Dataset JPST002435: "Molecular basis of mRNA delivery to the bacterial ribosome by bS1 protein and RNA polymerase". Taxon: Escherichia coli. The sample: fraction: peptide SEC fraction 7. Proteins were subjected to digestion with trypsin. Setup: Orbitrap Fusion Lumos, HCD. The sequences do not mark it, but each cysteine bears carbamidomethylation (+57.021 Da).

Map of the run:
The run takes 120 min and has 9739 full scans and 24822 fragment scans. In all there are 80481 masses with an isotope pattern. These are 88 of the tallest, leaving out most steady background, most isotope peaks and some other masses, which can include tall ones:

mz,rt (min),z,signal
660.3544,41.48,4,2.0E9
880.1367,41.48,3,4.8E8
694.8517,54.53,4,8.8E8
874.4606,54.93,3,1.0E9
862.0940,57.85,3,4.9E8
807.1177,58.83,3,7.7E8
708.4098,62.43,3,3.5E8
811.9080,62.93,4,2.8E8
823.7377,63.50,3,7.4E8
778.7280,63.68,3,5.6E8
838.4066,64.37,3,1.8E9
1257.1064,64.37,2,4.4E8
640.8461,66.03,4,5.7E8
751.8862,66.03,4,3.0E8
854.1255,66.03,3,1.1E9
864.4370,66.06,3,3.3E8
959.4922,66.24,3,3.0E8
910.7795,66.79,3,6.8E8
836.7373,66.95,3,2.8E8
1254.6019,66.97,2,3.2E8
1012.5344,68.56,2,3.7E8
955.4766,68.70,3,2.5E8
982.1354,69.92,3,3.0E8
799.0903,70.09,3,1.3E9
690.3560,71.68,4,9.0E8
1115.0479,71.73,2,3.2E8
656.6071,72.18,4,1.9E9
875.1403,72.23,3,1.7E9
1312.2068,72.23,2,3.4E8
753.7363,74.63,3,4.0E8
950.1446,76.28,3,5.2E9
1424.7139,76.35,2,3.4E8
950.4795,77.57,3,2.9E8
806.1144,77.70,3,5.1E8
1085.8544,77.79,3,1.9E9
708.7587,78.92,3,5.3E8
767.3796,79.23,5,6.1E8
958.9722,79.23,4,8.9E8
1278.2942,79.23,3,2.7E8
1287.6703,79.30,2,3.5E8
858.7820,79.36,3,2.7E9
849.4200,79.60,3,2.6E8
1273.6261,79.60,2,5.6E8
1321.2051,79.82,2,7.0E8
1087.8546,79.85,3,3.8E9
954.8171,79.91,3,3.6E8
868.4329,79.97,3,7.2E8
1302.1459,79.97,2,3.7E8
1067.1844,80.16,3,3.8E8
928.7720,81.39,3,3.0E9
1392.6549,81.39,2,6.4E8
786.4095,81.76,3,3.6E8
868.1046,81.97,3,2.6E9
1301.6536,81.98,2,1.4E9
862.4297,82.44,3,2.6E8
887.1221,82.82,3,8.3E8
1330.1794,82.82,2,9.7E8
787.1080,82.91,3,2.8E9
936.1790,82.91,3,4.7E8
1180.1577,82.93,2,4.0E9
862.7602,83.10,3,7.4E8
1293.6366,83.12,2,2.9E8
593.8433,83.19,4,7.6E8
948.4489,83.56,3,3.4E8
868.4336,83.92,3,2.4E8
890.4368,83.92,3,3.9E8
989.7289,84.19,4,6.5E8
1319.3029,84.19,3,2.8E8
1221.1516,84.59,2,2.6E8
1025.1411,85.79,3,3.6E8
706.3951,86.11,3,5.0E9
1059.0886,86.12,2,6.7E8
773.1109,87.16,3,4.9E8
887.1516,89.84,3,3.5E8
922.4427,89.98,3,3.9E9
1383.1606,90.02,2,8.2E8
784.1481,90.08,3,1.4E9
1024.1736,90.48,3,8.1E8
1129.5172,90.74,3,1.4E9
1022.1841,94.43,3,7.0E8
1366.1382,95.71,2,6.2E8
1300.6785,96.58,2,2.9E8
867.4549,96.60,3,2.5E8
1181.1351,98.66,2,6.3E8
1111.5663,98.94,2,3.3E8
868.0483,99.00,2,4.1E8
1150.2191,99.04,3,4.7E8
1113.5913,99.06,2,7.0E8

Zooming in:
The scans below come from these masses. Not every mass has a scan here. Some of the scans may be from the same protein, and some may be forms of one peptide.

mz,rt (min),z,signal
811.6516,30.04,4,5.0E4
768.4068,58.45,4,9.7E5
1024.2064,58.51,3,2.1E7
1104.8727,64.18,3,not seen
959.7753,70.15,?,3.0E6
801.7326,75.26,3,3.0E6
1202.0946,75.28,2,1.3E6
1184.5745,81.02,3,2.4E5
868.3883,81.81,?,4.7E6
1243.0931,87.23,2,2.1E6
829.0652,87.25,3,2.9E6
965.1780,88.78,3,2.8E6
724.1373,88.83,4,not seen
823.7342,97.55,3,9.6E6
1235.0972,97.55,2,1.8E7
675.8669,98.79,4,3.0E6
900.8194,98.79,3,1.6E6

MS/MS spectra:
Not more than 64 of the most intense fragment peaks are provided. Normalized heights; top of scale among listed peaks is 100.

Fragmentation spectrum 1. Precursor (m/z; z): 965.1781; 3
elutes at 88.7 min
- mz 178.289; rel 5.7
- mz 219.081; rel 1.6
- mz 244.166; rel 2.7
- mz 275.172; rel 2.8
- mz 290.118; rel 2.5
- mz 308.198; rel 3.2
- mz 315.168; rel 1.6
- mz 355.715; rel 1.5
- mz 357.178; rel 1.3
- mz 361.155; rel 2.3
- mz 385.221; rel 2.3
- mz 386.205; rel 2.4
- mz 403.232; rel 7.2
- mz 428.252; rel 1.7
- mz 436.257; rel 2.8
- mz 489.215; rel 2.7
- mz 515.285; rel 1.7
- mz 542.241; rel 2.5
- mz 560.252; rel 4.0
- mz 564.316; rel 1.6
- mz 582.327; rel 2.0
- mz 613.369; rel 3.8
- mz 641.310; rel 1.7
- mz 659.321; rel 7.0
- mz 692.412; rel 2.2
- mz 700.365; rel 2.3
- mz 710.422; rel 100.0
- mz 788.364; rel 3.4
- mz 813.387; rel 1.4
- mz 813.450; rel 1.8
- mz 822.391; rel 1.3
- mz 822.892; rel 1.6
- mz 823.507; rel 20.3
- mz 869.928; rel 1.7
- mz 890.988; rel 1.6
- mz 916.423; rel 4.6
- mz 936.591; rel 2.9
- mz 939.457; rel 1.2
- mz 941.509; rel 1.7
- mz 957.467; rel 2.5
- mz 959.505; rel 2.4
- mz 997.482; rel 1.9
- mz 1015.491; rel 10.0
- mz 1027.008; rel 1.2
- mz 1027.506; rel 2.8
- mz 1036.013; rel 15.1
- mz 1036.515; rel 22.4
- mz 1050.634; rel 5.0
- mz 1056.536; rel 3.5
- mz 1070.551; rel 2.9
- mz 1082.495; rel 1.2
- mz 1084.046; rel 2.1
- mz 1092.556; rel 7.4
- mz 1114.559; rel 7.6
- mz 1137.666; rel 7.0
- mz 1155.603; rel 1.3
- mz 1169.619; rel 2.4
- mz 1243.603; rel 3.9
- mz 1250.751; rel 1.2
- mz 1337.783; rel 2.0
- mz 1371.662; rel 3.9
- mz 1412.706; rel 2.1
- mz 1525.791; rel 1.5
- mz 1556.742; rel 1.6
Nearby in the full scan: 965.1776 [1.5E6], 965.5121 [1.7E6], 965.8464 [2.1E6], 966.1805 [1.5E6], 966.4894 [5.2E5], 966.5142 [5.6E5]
First choice: SMAAQAVEQVVEQGQSLSNILPPLQQK, 99%
Protein: Ribosomal RNA small subunit methyltransferase B (rsmB, Q8XEE5)
Matched peaks: 219.081 b2, 275.172 y2, 290.118 b3, 308.198 int(LPP), 315.168 int(LSN), 355.715 y6^2, 357.178 int(VEQ), 361.155 b4, 385.221 y3-18, 386.205 y3-17, 403.232 y3, 428.252 int(LSNI), 436.257 int(PPLQ), 489.215 b5, 542.241 b6-18, 560.252 b6, 564.316 int(PPLQQ), 613.369 y5, 641.310 b7-18, 659.321 b7, 710.422 y6, 788.364 b8, 823.507 y7, 916.423 b9, 936.591 y8, 959.505 parent-17^3, 997.482 b10-18, 1015.491 b10, 1050.634 y9, 1114.559 b11, 1137.666 y10, 1243.603 b12, 1250.751 y11, 1337.783 y12, 1371.662 b13, 1556.742 b15

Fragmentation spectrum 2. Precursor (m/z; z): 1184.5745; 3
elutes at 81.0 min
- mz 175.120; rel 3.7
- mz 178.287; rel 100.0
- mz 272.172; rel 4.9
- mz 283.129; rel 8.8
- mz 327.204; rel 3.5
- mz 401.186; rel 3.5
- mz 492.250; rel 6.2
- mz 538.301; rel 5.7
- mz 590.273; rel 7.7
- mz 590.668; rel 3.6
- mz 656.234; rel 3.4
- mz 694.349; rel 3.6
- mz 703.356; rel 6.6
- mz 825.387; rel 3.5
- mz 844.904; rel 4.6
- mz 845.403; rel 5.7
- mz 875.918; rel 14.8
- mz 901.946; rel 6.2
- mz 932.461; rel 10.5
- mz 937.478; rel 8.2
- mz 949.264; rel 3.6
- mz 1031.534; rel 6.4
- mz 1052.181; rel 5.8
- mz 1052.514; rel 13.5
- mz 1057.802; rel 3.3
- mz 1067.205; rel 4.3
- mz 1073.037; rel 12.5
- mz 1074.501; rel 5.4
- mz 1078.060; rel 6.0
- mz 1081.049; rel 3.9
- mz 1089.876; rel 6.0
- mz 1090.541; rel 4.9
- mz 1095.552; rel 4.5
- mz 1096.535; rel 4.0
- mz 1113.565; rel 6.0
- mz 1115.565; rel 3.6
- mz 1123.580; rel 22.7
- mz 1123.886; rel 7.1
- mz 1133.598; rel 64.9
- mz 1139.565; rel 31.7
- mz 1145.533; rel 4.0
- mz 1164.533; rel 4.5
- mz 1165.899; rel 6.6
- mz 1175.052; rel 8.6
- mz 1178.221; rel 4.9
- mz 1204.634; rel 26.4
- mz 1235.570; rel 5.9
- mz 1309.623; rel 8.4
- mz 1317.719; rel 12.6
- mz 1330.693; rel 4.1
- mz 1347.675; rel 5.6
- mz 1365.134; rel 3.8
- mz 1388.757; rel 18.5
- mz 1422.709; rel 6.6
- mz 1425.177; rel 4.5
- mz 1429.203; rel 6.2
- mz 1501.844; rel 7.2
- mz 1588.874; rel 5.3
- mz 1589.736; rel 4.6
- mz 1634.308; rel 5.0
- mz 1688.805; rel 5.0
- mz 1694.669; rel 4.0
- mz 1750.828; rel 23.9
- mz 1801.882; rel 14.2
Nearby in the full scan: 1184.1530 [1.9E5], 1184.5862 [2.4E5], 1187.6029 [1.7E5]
First choice: VNLIGE[+14.0157]HTDYNDGFVLPCAIDYQTVISCAPR, 20% / VNLIGEHTD[+14.0157]YNDGFVLPCAIDYQTVISCAPR, 10% / VNLIGEHTDYND[+14.0157]GFVLPCAIDYQTVISCAPR, 10%
The doubt is over which residue is modified.
Protein: Galactokinase (galK, P0A6T4), if the peptide is right
Matched peaks (top candidate): 175.120 y1, 272.172 y2, 327.204 b3, 492.250 int(YQTV), 590.273 y5, 703.356 y6, 844.904 b15^2, 845.403 b15^2 iso1, 875.918 y15^2, 932.461 y16^2, 1031.534 y9, 1309.623 y11, 1422.709 y12, 1425.177 b25^2, 1589.736 b14, 1688.805 b15, 1750.828 y15, 1801.882 b16

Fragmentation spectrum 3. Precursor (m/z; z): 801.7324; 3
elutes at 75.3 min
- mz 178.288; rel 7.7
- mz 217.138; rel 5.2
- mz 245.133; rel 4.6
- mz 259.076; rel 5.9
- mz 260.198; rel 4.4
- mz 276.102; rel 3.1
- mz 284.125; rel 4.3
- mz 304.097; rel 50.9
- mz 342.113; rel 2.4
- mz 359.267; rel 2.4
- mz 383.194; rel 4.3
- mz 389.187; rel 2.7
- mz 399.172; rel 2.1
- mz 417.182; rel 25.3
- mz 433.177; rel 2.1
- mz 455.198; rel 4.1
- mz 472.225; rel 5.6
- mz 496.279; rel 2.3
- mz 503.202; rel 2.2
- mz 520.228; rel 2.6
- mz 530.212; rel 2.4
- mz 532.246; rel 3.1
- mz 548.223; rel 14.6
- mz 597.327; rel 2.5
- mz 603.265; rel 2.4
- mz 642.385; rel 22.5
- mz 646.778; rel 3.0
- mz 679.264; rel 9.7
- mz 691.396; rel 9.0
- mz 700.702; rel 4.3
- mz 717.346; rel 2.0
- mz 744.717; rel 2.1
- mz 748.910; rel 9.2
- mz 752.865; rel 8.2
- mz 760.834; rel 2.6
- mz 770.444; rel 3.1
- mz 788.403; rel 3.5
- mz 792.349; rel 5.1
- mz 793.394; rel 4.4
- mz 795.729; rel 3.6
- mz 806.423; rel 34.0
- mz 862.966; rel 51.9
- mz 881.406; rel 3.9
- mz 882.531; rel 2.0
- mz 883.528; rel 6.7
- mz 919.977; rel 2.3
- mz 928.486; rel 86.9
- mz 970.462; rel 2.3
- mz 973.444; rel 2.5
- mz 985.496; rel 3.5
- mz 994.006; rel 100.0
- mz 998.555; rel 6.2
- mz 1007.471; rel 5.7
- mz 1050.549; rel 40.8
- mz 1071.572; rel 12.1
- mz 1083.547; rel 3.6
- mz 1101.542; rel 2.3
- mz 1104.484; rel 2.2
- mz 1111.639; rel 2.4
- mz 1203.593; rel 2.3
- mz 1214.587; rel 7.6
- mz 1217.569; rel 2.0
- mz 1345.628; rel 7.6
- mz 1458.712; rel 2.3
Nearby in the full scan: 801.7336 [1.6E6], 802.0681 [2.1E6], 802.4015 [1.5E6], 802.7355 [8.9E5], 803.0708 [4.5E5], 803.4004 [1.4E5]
First choice: DGMLMMIDDNRIDLQPGEVIK, 99%
Protein: Sulfate adenylyltransferase subunit 2 (cysD, Q8X7X4)
Matched peaks: 217.138 int(ML-28), 245.133 int(ML), 260.198 y2, 276.102 a3, 284.125 int(PGE), 304.097 b3, 359.267 y3, 383.194 int(PGEV), 389.187 a4, 399.172 b4-18, 417.182 b4, 496.279 int(PGEVI), 520.228 a5, 530.212 b5-18, 548.223 b5, 642.385 y6, 646.778 b11^2, 679.264 b6, 691.396 y12^2, 700.702 y18^3, 748.910 y13^2, 760.834 b13^2, 770.444 y7, 792.349 b7, 795.729 parent-18^3, 806.423 y14^2, 862.966 y15^2, 881.406 b15^2, 883.528 y8, 919.977 y16-17^2, 928.486 y16^2, 985.496 y17-17^2, 994.006 y17^2, 998.555 y9, 1050.549 y18^2, 1111.639 y10

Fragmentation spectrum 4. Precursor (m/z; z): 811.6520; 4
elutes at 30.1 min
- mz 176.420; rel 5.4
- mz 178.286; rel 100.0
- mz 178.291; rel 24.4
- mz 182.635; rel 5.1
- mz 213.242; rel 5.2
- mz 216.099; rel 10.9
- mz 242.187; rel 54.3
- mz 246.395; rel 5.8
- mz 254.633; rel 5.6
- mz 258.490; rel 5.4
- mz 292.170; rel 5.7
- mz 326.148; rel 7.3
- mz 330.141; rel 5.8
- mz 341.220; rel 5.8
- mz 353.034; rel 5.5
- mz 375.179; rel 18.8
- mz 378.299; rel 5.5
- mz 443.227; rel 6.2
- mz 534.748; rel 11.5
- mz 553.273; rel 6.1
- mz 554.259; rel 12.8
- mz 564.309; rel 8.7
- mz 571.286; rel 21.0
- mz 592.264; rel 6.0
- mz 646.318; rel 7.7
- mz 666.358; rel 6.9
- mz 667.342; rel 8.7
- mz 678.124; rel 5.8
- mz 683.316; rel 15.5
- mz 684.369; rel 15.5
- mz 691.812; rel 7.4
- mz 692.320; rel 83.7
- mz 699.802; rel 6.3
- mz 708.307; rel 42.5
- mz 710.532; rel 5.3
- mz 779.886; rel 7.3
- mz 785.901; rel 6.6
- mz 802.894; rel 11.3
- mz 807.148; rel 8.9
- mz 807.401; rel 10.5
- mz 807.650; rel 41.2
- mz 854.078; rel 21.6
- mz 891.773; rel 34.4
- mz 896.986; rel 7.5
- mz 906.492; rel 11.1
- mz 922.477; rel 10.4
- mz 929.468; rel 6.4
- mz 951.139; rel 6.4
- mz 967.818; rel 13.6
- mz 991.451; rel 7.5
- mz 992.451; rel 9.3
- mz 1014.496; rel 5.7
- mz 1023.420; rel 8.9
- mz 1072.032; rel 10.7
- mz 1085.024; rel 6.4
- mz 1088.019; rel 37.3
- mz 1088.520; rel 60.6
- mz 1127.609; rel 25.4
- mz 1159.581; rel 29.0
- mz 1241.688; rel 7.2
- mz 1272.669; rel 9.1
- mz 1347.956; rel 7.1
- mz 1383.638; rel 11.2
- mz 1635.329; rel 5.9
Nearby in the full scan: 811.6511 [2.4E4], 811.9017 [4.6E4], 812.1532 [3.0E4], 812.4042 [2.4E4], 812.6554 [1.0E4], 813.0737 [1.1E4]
First choice: no confident match

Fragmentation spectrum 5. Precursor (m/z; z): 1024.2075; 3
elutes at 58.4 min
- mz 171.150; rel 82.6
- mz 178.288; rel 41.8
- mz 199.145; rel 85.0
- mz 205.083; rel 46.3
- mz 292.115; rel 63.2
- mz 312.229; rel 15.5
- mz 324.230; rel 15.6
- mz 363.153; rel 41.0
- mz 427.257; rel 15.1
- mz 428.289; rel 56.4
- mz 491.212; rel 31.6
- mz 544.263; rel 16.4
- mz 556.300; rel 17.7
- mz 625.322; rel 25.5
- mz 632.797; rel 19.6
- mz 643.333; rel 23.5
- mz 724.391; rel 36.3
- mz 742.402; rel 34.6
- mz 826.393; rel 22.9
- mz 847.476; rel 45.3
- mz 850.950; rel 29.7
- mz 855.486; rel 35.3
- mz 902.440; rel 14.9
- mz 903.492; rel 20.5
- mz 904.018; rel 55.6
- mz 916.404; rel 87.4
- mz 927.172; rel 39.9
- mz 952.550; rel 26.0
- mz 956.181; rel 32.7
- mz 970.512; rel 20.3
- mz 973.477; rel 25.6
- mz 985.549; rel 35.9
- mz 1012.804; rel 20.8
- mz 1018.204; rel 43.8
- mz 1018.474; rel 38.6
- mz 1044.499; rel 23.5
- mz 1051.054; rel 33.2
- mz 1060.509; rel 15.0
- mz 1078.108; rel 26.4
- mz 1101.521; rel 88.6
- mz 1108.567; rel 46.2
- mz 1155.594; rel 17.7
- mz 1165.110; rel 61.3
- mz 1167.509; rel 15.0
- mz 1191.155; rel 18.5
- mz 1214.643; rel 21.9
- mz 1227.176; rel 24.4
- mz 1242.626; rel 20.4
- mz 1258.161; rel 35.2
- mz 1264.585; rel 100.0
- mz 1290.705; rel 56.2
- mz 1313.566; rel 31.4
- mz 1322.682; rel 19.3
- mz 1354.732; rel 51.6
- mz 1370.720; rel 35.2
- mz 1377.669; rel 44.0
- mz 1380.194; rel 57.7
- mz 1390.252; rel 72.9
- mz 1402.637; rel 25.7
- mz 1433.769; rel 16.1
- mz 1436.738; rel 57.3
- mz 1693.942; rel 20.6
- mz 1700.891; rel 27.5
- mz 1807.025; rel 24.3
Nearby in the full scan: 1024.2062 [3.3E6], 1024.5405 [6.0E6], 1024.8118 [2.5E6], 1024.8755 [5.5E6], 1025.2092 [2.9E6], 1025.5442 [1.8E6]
First choice: VVIDESVIDGQSKPLLIYGKPEAQQASGE, 99%
Protein: ATP-dependent Clp protease ATP-binding subunit ClpX (clpX, P0A6H3)
Matched peaks: 171.150 a2, 199.145 b2, 205.083 y2, 292.115 y3, 312.229 b3, 324.230 int(PLL), 363.153 y4, 427.257 b4, 491.212 y5, 556.300 b5, 625.322 b6-18, 632.797 y12^2, 643.333 b6, 724.391 b7-18, 742.402 b7, 847.476 b16^2, 850.950 y16^2, 855.486 b8, 904.018 b17^2, 916.404 y9, 970.512 b9, 985.549 b18^2, 1018.204 parent-18^3, 1044.499 y10, 1051.054 y20^2, 1078.108 b20^2, 1101.521 y11, 1108.567 y21^2, 1155.594 b11, 1165.110 y22^2, 1191.155 b22^2, 1214.643 y23^2, 1242.626 b12, 1258.161 y24^2, 1264.585 y12, 1290.705 b24^2, 1322.682 y25^2, 1354.732 b25^2, 1370.720 b13, 1377.669 y13, 1380.194 y26^2, 1390.252 b26^2, 1433.769 b27^2, 1436.738 y27^2, 1693.942 b16, 1700.891 y16, 1807.025 b17

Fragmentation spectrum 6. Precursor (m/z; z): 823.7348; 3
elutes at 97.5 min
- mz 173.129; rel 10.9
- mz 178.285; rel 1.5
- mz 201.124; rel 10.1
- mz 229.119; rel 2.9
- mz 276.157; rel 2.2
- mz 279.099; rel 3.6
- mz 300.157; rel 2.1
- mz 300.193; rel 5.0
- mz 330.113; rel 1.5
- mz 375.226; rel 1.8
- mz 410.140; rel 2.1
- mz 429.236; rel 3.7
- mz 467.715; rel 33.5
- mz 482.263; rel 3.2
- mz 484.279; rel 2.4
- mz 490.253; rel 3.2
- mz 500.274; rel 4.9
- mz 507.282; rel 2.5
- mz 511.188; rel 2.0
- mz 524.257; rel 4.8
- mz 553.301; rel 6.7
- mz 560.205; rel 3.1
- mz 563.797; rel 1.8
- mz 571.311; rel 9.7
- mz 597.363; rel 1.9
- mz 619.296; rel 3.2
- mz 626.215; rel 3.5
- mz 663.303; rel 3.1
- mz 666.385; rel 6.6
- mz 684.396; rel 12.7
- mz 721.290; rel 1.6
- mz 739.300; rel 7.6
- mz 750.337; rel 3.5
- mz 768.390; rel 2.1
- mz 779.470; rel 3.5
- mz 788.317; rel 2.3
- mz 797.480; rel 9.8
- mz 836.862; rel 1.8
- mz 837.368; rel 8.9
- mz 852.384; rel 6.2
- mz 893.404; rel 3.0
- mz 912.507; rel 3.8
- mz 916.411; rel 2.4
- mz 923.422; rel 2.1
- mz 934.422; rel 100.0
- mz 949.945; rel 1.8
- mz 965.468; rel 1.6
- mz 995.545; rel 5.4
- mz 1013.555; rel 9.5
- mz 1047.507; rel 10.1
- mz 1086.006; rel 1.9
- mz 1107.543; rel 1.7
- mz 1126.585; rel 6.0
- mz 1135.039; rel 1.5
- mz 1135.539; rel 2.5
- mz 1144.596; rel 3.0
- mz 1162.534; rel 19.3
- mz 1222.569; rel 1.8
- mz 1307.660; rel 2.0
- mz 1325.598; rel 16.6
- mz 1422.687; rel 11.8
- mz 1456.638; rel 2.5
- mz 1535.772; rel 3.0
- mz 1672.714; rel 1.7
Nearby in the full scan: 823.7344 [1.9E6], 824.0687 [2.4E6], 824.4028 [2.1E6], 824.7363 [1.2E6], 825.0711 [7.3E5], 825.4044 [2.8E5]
First choice: SIVEAALLDTMYDLPSMEDVEK, 99%
Protein: ATP-dependent Clp protease ATP-binding subunit ClpX (clpX, P0A6H3)
Matched peaks: 173.129 a2, 201.124 b2, 229.119 int(VE), 276.157 y2, 279.099 int(YD), 300.157 int(VEA), 300.193 b3, 375.226 y3, 410.140 int(MYD), 429.236 b4, 467.715 y8^2, 482.263 b5-18, 490.253 y4, 500.274 b5, 511.188 int(DTMY), 524.257 y9^2, 553.301 b6-18, 560.205 int(PSMED), 571.311 b6, 619.296 y5, 663.303 y11^2, 666.385 b7-18, 684.396 b7, 750.337 y6, 779.470 b8-18, 797.480 b8, 836.862 y14^2, 837.368 y7, 893.404 y15^2, 912.507 b9, 916.411 y8-18, 934.422 y8, 949.945 y16^2, 995.545 b10-18, 1013.555 b10, 1047.507 y9, 1126.585 b11-18, 1135.039 y20^2, 1135.539 y20^2 iso1, 1144.596 b11, 1162.534 y10, 1307.660 b12, 1325.598 y11, 1422.687 b13, 1456.638 y12, 1535.772 b14, 1672.714 y14

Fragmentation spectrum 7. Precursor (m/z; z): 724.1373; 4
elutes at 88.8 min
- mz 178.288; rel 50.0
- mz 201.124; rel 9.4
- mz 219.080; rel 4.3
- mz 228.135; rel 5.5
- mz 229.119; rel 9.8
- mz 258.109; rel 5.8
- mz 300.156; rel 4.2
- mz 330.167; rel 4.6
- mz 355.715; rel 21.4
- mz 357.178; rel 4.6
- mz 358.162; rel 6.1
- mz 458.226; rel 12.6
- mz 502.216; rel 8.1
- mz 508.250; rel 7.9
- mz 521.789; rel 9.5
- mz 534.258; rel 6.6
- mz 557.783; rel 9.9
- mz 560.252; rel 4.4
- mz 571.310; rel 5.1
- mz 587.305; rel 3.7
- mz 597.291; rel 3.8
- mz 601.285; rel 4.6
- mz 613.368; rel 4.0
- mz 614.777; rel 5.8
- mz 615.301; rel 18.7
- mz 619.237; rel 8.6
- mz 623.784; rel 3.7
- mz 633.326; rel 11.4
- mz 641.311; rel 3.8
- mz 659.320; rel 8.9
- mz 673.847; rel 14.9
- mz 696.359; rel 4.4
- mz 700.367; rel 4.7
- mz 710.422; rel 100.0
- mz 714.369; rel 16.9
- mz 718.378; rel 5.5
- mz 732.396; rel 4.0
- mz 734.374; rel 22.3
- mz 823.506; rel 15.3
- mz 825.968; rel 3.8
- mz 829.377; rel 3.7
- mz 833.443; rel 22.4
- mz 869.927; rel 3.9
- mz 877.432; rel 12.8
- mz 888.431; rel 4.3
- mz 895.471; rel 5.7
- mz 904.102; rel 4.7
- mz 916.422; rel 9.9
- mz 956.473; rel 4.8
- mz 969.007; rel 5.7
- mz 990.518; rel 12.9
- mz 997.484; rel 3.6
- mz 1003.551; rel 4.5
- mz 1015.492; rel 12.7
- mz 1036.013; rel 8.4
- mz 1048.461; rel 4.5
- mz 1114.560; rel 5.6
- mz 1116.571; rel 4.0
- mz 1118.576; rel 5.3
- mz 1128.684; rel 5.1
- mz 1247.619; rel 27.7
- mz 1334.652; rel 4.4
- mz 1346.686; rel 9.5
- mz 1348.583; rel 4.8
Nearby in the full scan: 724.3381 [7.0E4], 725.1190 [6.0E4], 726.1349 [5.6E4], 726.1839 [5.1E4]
Same neutral mass as scan 1, at another charge and at about the same time. The peaks in common include that scan's b7, b9, b10, b11, y5, y6, y6^2 and y7.
First choice: SMAAQAVEQVVEQGQSLSNILPPLQQK, 90%
Protein: Ribosomal RNA small subunit methyltransferase B (rsmB, Q8XEE5)
Matched peaks: 219.080 b2, 300.156 int(AVE), 355.715 y6^2, 357.178 int(VEQ), 560.252 b6, 613.368 y5, 641.311 b7-18, 659.320 b7, 710.422 y6, 823.506 y7, 825.968 y15^2, 888.431 a9, 916.422 b9, 997.484 b10-18, 1015.492 b10, 1114.560 b11

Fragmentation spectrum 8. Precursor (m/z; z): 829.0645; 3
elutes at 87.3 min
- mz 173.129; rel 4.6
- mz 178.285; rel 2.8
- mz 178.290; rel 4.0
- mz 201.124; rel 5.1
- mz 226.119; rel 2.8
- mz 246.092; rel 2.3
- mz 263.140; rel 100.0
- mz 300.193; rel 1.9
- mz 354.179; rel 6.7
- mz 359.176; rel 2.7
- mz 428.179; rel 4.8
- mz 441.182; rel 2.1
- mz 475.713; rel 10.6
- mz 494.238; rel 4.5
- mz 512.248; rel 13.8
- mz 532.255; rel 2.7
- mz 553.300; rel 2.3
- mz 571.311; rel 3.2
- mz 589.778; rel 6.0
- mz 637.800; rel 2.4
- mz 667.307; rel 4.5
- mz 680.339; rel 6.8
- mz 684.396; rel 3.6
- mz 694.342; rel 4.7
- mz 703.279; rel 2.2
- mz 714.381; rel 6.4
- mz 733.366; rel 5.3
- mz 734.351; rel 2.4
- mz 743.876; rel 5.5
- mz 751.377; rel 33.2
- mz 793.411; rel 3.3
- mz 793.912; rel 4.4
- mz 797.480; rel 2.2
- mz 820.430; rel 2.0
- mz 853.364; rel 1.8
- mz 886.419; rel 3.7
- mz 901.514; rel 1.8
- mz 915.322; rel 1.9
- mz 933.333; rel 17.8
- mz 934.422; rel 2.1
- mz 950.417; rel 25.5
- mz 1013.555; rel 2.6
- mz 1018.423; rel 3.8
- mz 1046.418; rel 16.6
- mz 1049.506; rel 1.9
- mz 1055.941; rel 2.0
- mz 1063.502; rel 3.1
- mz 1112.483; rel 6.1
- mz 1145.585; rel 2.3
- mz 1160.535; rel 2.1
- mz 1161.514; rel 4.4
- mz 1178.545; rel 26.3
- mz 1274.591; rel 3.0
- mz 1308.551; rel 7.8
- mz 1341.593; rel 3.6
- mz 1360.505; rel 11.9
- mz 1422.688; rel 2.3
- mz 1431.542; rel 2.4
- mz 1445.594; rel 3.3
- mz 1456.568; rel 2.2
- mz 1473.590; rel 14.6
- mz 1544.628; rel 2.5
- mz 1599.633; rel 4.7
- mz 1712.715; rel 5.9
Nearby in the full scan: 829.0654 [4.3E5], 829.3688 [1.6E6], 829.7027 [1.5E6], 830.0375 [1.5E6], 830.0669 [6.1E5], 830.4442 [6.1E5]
Relative to scan 6, the neutral mass is about 15.99 Da heavier. The peaks in common include that scan's b2, b3, b6, b7, b8, b10 and b13. Moved by the same mass, divided by the ion's charge: scan 6's y7 to 853.364, y8 to 950.417, y8^2 to 475.713, y9 to 1063.502, y9^2 to 532.255.
First choice: SIVEAALLDTMYDLPSM[+15.9949]EDVEK, 99%
Protein: ATP-dependent Clp protease ATP-binding subunit ClpX (clpX, P0A6H3)
Matched peaks: 173.129 a2, 201.124 b2, 300.193 b3, 475.713 y8^2, 532.255 y9^2, 553.300 b6-18, 571.311 b6, 684.396 b7, 797.480 b8, 853.364 y7, 886.419 y8-64, 950.417 y8, 1013.555 b10, 1063.502 y9, 1341.593 y11, 1422.688 b13

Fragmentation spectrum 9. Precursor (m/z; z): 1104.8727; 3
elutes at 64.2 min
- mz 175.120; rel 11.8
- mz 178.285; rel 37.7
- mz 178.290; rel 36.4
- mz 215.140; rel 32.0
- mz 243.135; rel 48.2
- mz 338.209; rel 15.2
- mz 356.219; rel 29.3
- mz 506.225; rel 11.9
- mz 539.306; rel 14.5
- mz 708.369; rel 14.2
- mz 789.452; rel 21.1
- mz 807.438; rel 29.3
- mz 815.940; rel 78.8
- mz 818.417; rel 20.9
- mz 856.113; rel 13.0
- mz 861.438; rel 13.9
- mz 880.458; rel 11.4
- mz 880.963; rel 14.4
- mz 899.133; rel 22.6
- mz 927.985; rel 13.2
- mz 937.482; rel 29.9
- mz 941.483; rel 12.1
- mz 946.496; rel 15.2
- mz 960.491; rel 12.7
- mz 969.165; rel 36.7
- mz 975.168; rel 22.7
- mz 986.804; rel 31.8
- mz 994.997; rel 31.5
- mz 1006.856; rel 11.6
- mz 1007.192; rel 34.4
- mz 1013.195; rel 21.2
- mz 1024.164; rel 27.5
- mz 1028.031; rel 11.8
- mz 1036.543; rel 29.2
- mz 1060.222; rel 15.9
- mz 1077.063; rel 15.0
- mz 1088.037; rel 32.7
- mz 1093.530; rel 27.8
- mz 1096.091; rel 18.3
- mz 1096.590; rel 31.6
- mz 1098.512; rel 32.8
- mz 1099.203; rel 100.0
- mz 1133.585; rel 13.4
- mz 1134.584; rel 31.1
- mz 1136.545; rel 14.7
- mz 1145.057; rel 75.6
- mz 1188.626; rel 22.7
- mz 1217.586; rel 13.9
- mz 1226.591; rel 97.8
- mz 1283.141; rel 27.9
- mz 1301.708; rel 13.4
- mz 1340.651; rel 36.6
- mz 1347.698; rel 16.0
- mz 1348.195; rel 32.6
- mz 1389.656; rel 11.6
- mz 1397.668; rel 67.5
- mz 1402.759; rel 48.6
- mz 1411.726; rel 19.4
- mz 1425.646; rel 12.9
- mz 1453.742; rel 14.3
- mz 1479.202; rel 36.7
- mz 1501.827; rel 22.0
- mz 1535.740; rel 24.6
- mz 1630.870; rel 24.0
First choice: EILYNDIYNWDNEPSTNTLEVHIHNLR, 99%
Protein: Transcriptional regulatory protein BasR (basR, P30843)
Matched peaks: 175.120 y1, 215.140 a2, 243.135 b2, 338.209 b3-18, 356.219 b3, 506.225 int(LYND), 539.306 y4, 789.452 y6, 815.940 y14^2, 861.438 b7, 880.458 y15^2, 880.963 y15^2 iso1, 937.482 y16^2, 994.997 y17^2, 1024.164 y25^3, 1088.037 y18^2, 1099.203 parent-17^3, 1136.545 y19-17^2, 1145.057 y19^2, 1217.586 y20-18^2, 1226.591 y20^2, 1283.141 y21^2, 1340.651 y22^2, 1397.668 y23^2, 1479.202 y24^2, 1535.740 y25^2, 1630.870 y14

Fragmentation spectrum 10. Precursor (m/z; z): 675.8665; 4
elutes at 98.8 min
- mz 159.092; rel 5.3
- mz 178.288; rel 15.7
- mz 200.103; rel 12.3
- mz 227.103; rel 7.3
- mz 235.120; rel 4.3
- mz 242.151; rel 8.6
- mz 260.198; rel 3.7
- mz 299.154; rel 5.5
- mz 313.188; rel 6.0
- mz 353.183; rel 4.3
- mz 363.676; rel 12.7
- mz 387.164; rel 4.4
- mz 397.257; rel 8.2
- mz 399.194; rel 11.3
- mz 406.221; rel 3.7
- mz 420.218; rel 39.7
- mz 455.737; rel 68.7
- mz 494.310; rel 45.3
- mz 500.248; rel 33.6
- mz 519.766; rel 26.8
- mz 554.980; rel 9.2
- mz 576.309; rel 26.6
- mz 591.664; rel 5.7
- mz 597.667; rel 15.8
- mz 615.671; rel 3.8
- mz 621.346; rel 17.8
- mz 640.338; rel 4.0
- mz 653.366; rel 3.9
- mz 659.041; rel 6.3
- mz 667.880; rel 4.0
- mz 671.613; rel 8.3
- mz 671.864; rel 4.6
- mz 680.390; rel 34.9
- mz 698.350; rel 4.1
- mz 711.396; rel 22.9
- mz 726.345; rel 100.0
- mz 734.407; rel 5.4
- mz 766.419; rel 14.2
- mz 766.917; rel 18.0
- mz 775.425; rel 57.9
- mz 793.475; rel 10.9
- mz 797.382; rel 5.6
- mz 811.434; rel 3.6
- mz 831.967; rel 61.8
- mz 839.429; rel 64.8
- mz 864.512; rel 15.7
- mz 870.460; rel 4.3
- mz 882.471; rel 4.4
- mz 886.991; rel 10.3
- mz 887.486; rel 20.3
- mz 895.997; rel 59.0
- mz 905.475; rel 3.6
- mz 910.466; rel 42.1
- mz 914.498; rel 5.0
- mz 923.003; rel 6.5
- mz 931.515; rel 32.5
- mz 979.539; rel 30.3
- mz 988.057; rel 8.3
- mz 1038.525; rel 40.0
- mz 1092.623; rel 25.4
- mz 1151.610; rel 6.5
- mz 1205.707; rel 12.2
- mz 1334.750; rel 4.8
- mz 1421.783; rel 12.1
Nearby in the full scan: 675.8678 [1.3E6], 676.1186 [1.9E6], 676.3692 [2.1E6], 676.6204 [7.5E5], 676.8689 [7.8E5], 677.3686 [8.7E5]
First choice: DRDIPELAQLQSEILDAIWPHLK, 99%
Protein: Ribosomal RNA small subunit methyltransferase B (rsmB, Q8XEE5)
Matched peaks: 159.092 immonium W, 200.103 int(AQ), 227.103 int(PE), 235.120 int(PH), 242.151 int(QL), 260.198 y2, 299.154 b5^2, 313.188 int(LAQ), 363.676 b6^2, 387.164 b3, 397.257 y3, 420.218 b7^2, 455.737 b8^2, 494.310 y4, 500.248 b4, 519.766 b9^2, 554.980 y14^3, 576.309 b10^2, 597.667 y15^3, 621.346 y16^3, 640.338 b11^2, 659.041 y17^3, 667.880 y11^2, 671.613 parent-17^4, 671.864 parent-17^4 iso1, 680.390 y5, 698.350 a6, 711.396 y12^2, 726.345 b6, 734.407 y19^3, 766.419 y13-18^2, 766.917 y13-17^2, 775.425 y13^2, 793.475 y6, 811.434 a7, 831.967 y14^2, 839.429 b7, 864.512 y7, 882.471 a8, 886.991 y15-18^2, 887.486 y15-17^2, 895.997 y15^2, 910.466 b8, 923.003 y16-17^2, 931.515 y16^2, 979.539 y8, 988.057 y17^2, 1038.525 b9, 1092.623 y9, 1151.610 b10, 1205.707 y10, 1334.750 y11, 1421.783 y12

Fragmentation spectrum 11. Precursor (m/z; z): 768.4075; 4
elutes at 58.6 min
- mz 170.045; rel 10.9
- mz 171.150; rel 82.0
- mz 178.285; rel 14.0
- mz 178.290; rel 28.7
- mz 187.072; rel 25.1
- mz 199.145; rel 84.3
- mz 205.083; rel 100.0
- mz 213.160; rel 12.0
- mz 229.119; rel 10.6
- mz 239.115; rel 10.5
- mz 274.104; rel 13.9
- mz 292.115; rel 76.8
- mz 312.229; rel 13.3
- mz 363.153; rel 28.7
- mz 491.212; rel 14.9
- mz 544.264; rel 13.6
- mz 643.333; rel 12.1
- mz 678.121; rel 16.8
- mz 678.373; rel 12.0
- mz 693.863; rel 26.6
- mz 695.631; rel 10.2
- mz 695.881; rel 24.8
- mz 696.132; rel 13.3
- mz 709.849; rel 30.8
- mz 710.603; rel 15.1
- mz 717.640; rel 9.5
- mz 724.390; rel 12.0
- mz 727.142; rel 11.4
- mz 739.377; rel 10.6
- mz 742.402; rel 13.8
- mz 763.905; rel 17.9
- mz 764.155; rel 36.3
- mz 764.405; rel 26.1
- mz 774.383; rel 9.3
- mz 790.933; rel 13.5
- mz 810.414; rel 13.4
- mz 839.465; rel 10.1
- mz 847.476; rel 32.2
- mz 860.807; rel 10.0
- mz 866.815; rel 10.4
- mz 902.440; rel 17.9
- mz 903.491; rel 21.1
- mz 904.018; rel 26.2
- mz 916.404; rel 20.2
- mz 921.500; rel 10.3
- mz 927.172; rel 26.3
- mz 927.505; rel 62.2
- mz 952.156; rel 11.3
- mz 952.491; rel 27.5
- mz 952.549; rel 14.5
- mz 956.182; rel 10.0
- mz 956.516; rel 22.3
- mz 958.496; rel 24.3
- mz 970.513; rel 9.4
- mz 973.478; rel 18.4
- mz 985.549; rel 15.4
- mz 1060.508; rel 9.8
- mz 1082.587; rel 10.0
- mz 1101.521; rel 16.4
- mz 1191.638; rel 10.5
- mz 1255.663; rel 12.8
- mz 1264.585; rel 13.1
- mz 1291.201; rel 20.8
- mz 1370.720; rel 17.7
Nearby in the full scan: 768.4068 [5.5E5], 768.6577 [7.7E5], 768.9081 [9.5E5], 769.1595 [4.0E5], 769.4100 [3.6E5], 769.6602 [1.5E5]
Same neutral mass as scan 5, at another charge and at about the same time. Recurring here: that scan's b18^2, y2, y3, y4, y5, y9, y11 and y12.
First choice: VVIDESVIDGQSKPLLIYGKPEAQQASGE, 99%
Protein: ATP-dependent Clp protease ATP-binding subunit ClpX (clpX, P0A6H3)
Matched peaks: 171.150 a2, 187.072 y2-18, 199.145 b2, 205.083 y2, 213.160 int(VI), 229.119 int(ID), 274.104 y3-18, 292.115 y3, 312.229 b3, 363.153 y4, 491.212 y5, 643.333 b6, 724.390 b7-18, 739.377 y21^3, 742.402 b7, 763.905 parent-18^4, 764.155 parent-17^4, 764.405 parent-17^4 iso1, 790.933 b15^2, 847.476 b16^2, 860.807 b24^3, 903.491 b25^3, 904.018 b17^2, 916.404 y9, 927.172 b26^3, 927.505 b26^3 iso1, 956.182 b27^3, 956.516 b27^3 iso1, 970.513 b9, 985.549 b18^2, 1101.521 y11, 1264.585 y12, 1370.720 b13

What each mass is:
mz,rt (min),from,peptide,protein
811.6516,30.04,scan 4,unassigned,-
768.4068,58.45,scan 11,VVIDESVIDGQSKPLLIYGKPEAQQASGE,clpX
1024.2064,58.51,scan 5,VVIDESVIDGQSKPLLIYGKPEAQQASGE,clpX
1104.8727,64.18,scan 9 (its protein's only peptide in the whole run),EILYNDIYNWDNEPSTNTLEVHIHNLR,basR (rests on one peptide)
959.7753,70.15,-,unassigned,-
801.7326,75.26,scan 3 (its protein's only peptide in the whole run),DGMLMMIDDNRIDLQPGEVIK,cysD (rests on one peptide)
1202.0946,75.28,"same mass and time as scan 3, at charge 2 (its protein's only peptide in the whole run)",DGMLMMIDDNRIDLQPGEVIK,cysD (rests on one peptide)
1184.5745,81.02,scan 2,VNLIGE[+14.0157]HTDYNDGFVLPCAIDYQTVISCAPR (only a guess),"galK, if the peptide is right"
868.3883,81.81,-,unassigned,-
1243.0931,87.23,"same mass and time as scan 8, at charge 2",SIVEAALLDTMYDLPSM[+15.9949]EDVEK,clpX
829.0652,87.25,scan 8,SIVEAALLDTMYDLPSM[+15.9949]EDVEK,clpX
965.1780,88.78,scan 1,SMAAQAVEQVVEQGQSLSNILPPLQQK,rsmB
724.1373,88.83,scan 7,SMAAQAVEQVVEQGQSLSNILPPLQQK,rsmB
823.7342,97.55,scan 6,SIVEAALLDTMYDLPSMEDVEK,clpX
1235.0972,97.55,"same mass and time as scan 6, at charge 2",SIVEAALLDTMYDLPSMEDVEK,clpX
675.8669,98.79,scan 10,DRDIPELAQLQSEILDAIWPHLK,rsmB
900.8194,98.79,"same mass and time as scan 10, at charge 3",DRDIPELAQLQSEILDAIWPHLK,rsmB

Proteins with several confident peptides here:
- Scans 1, 7 and 10: 2 peptides of Ribosomal RNA small subunit methyltransferase B (rsmB, Q8XEE5). These scans cover residues 9-35 and 343-365 of its 429 residues.
- Scans 5, 6, 8 and 11: 2 peptides of ATP-dependent Clp protease ATP-binding subunit ClpX (clpX, P0A6H3). These scans cover residues 374-424 of its 424 residues.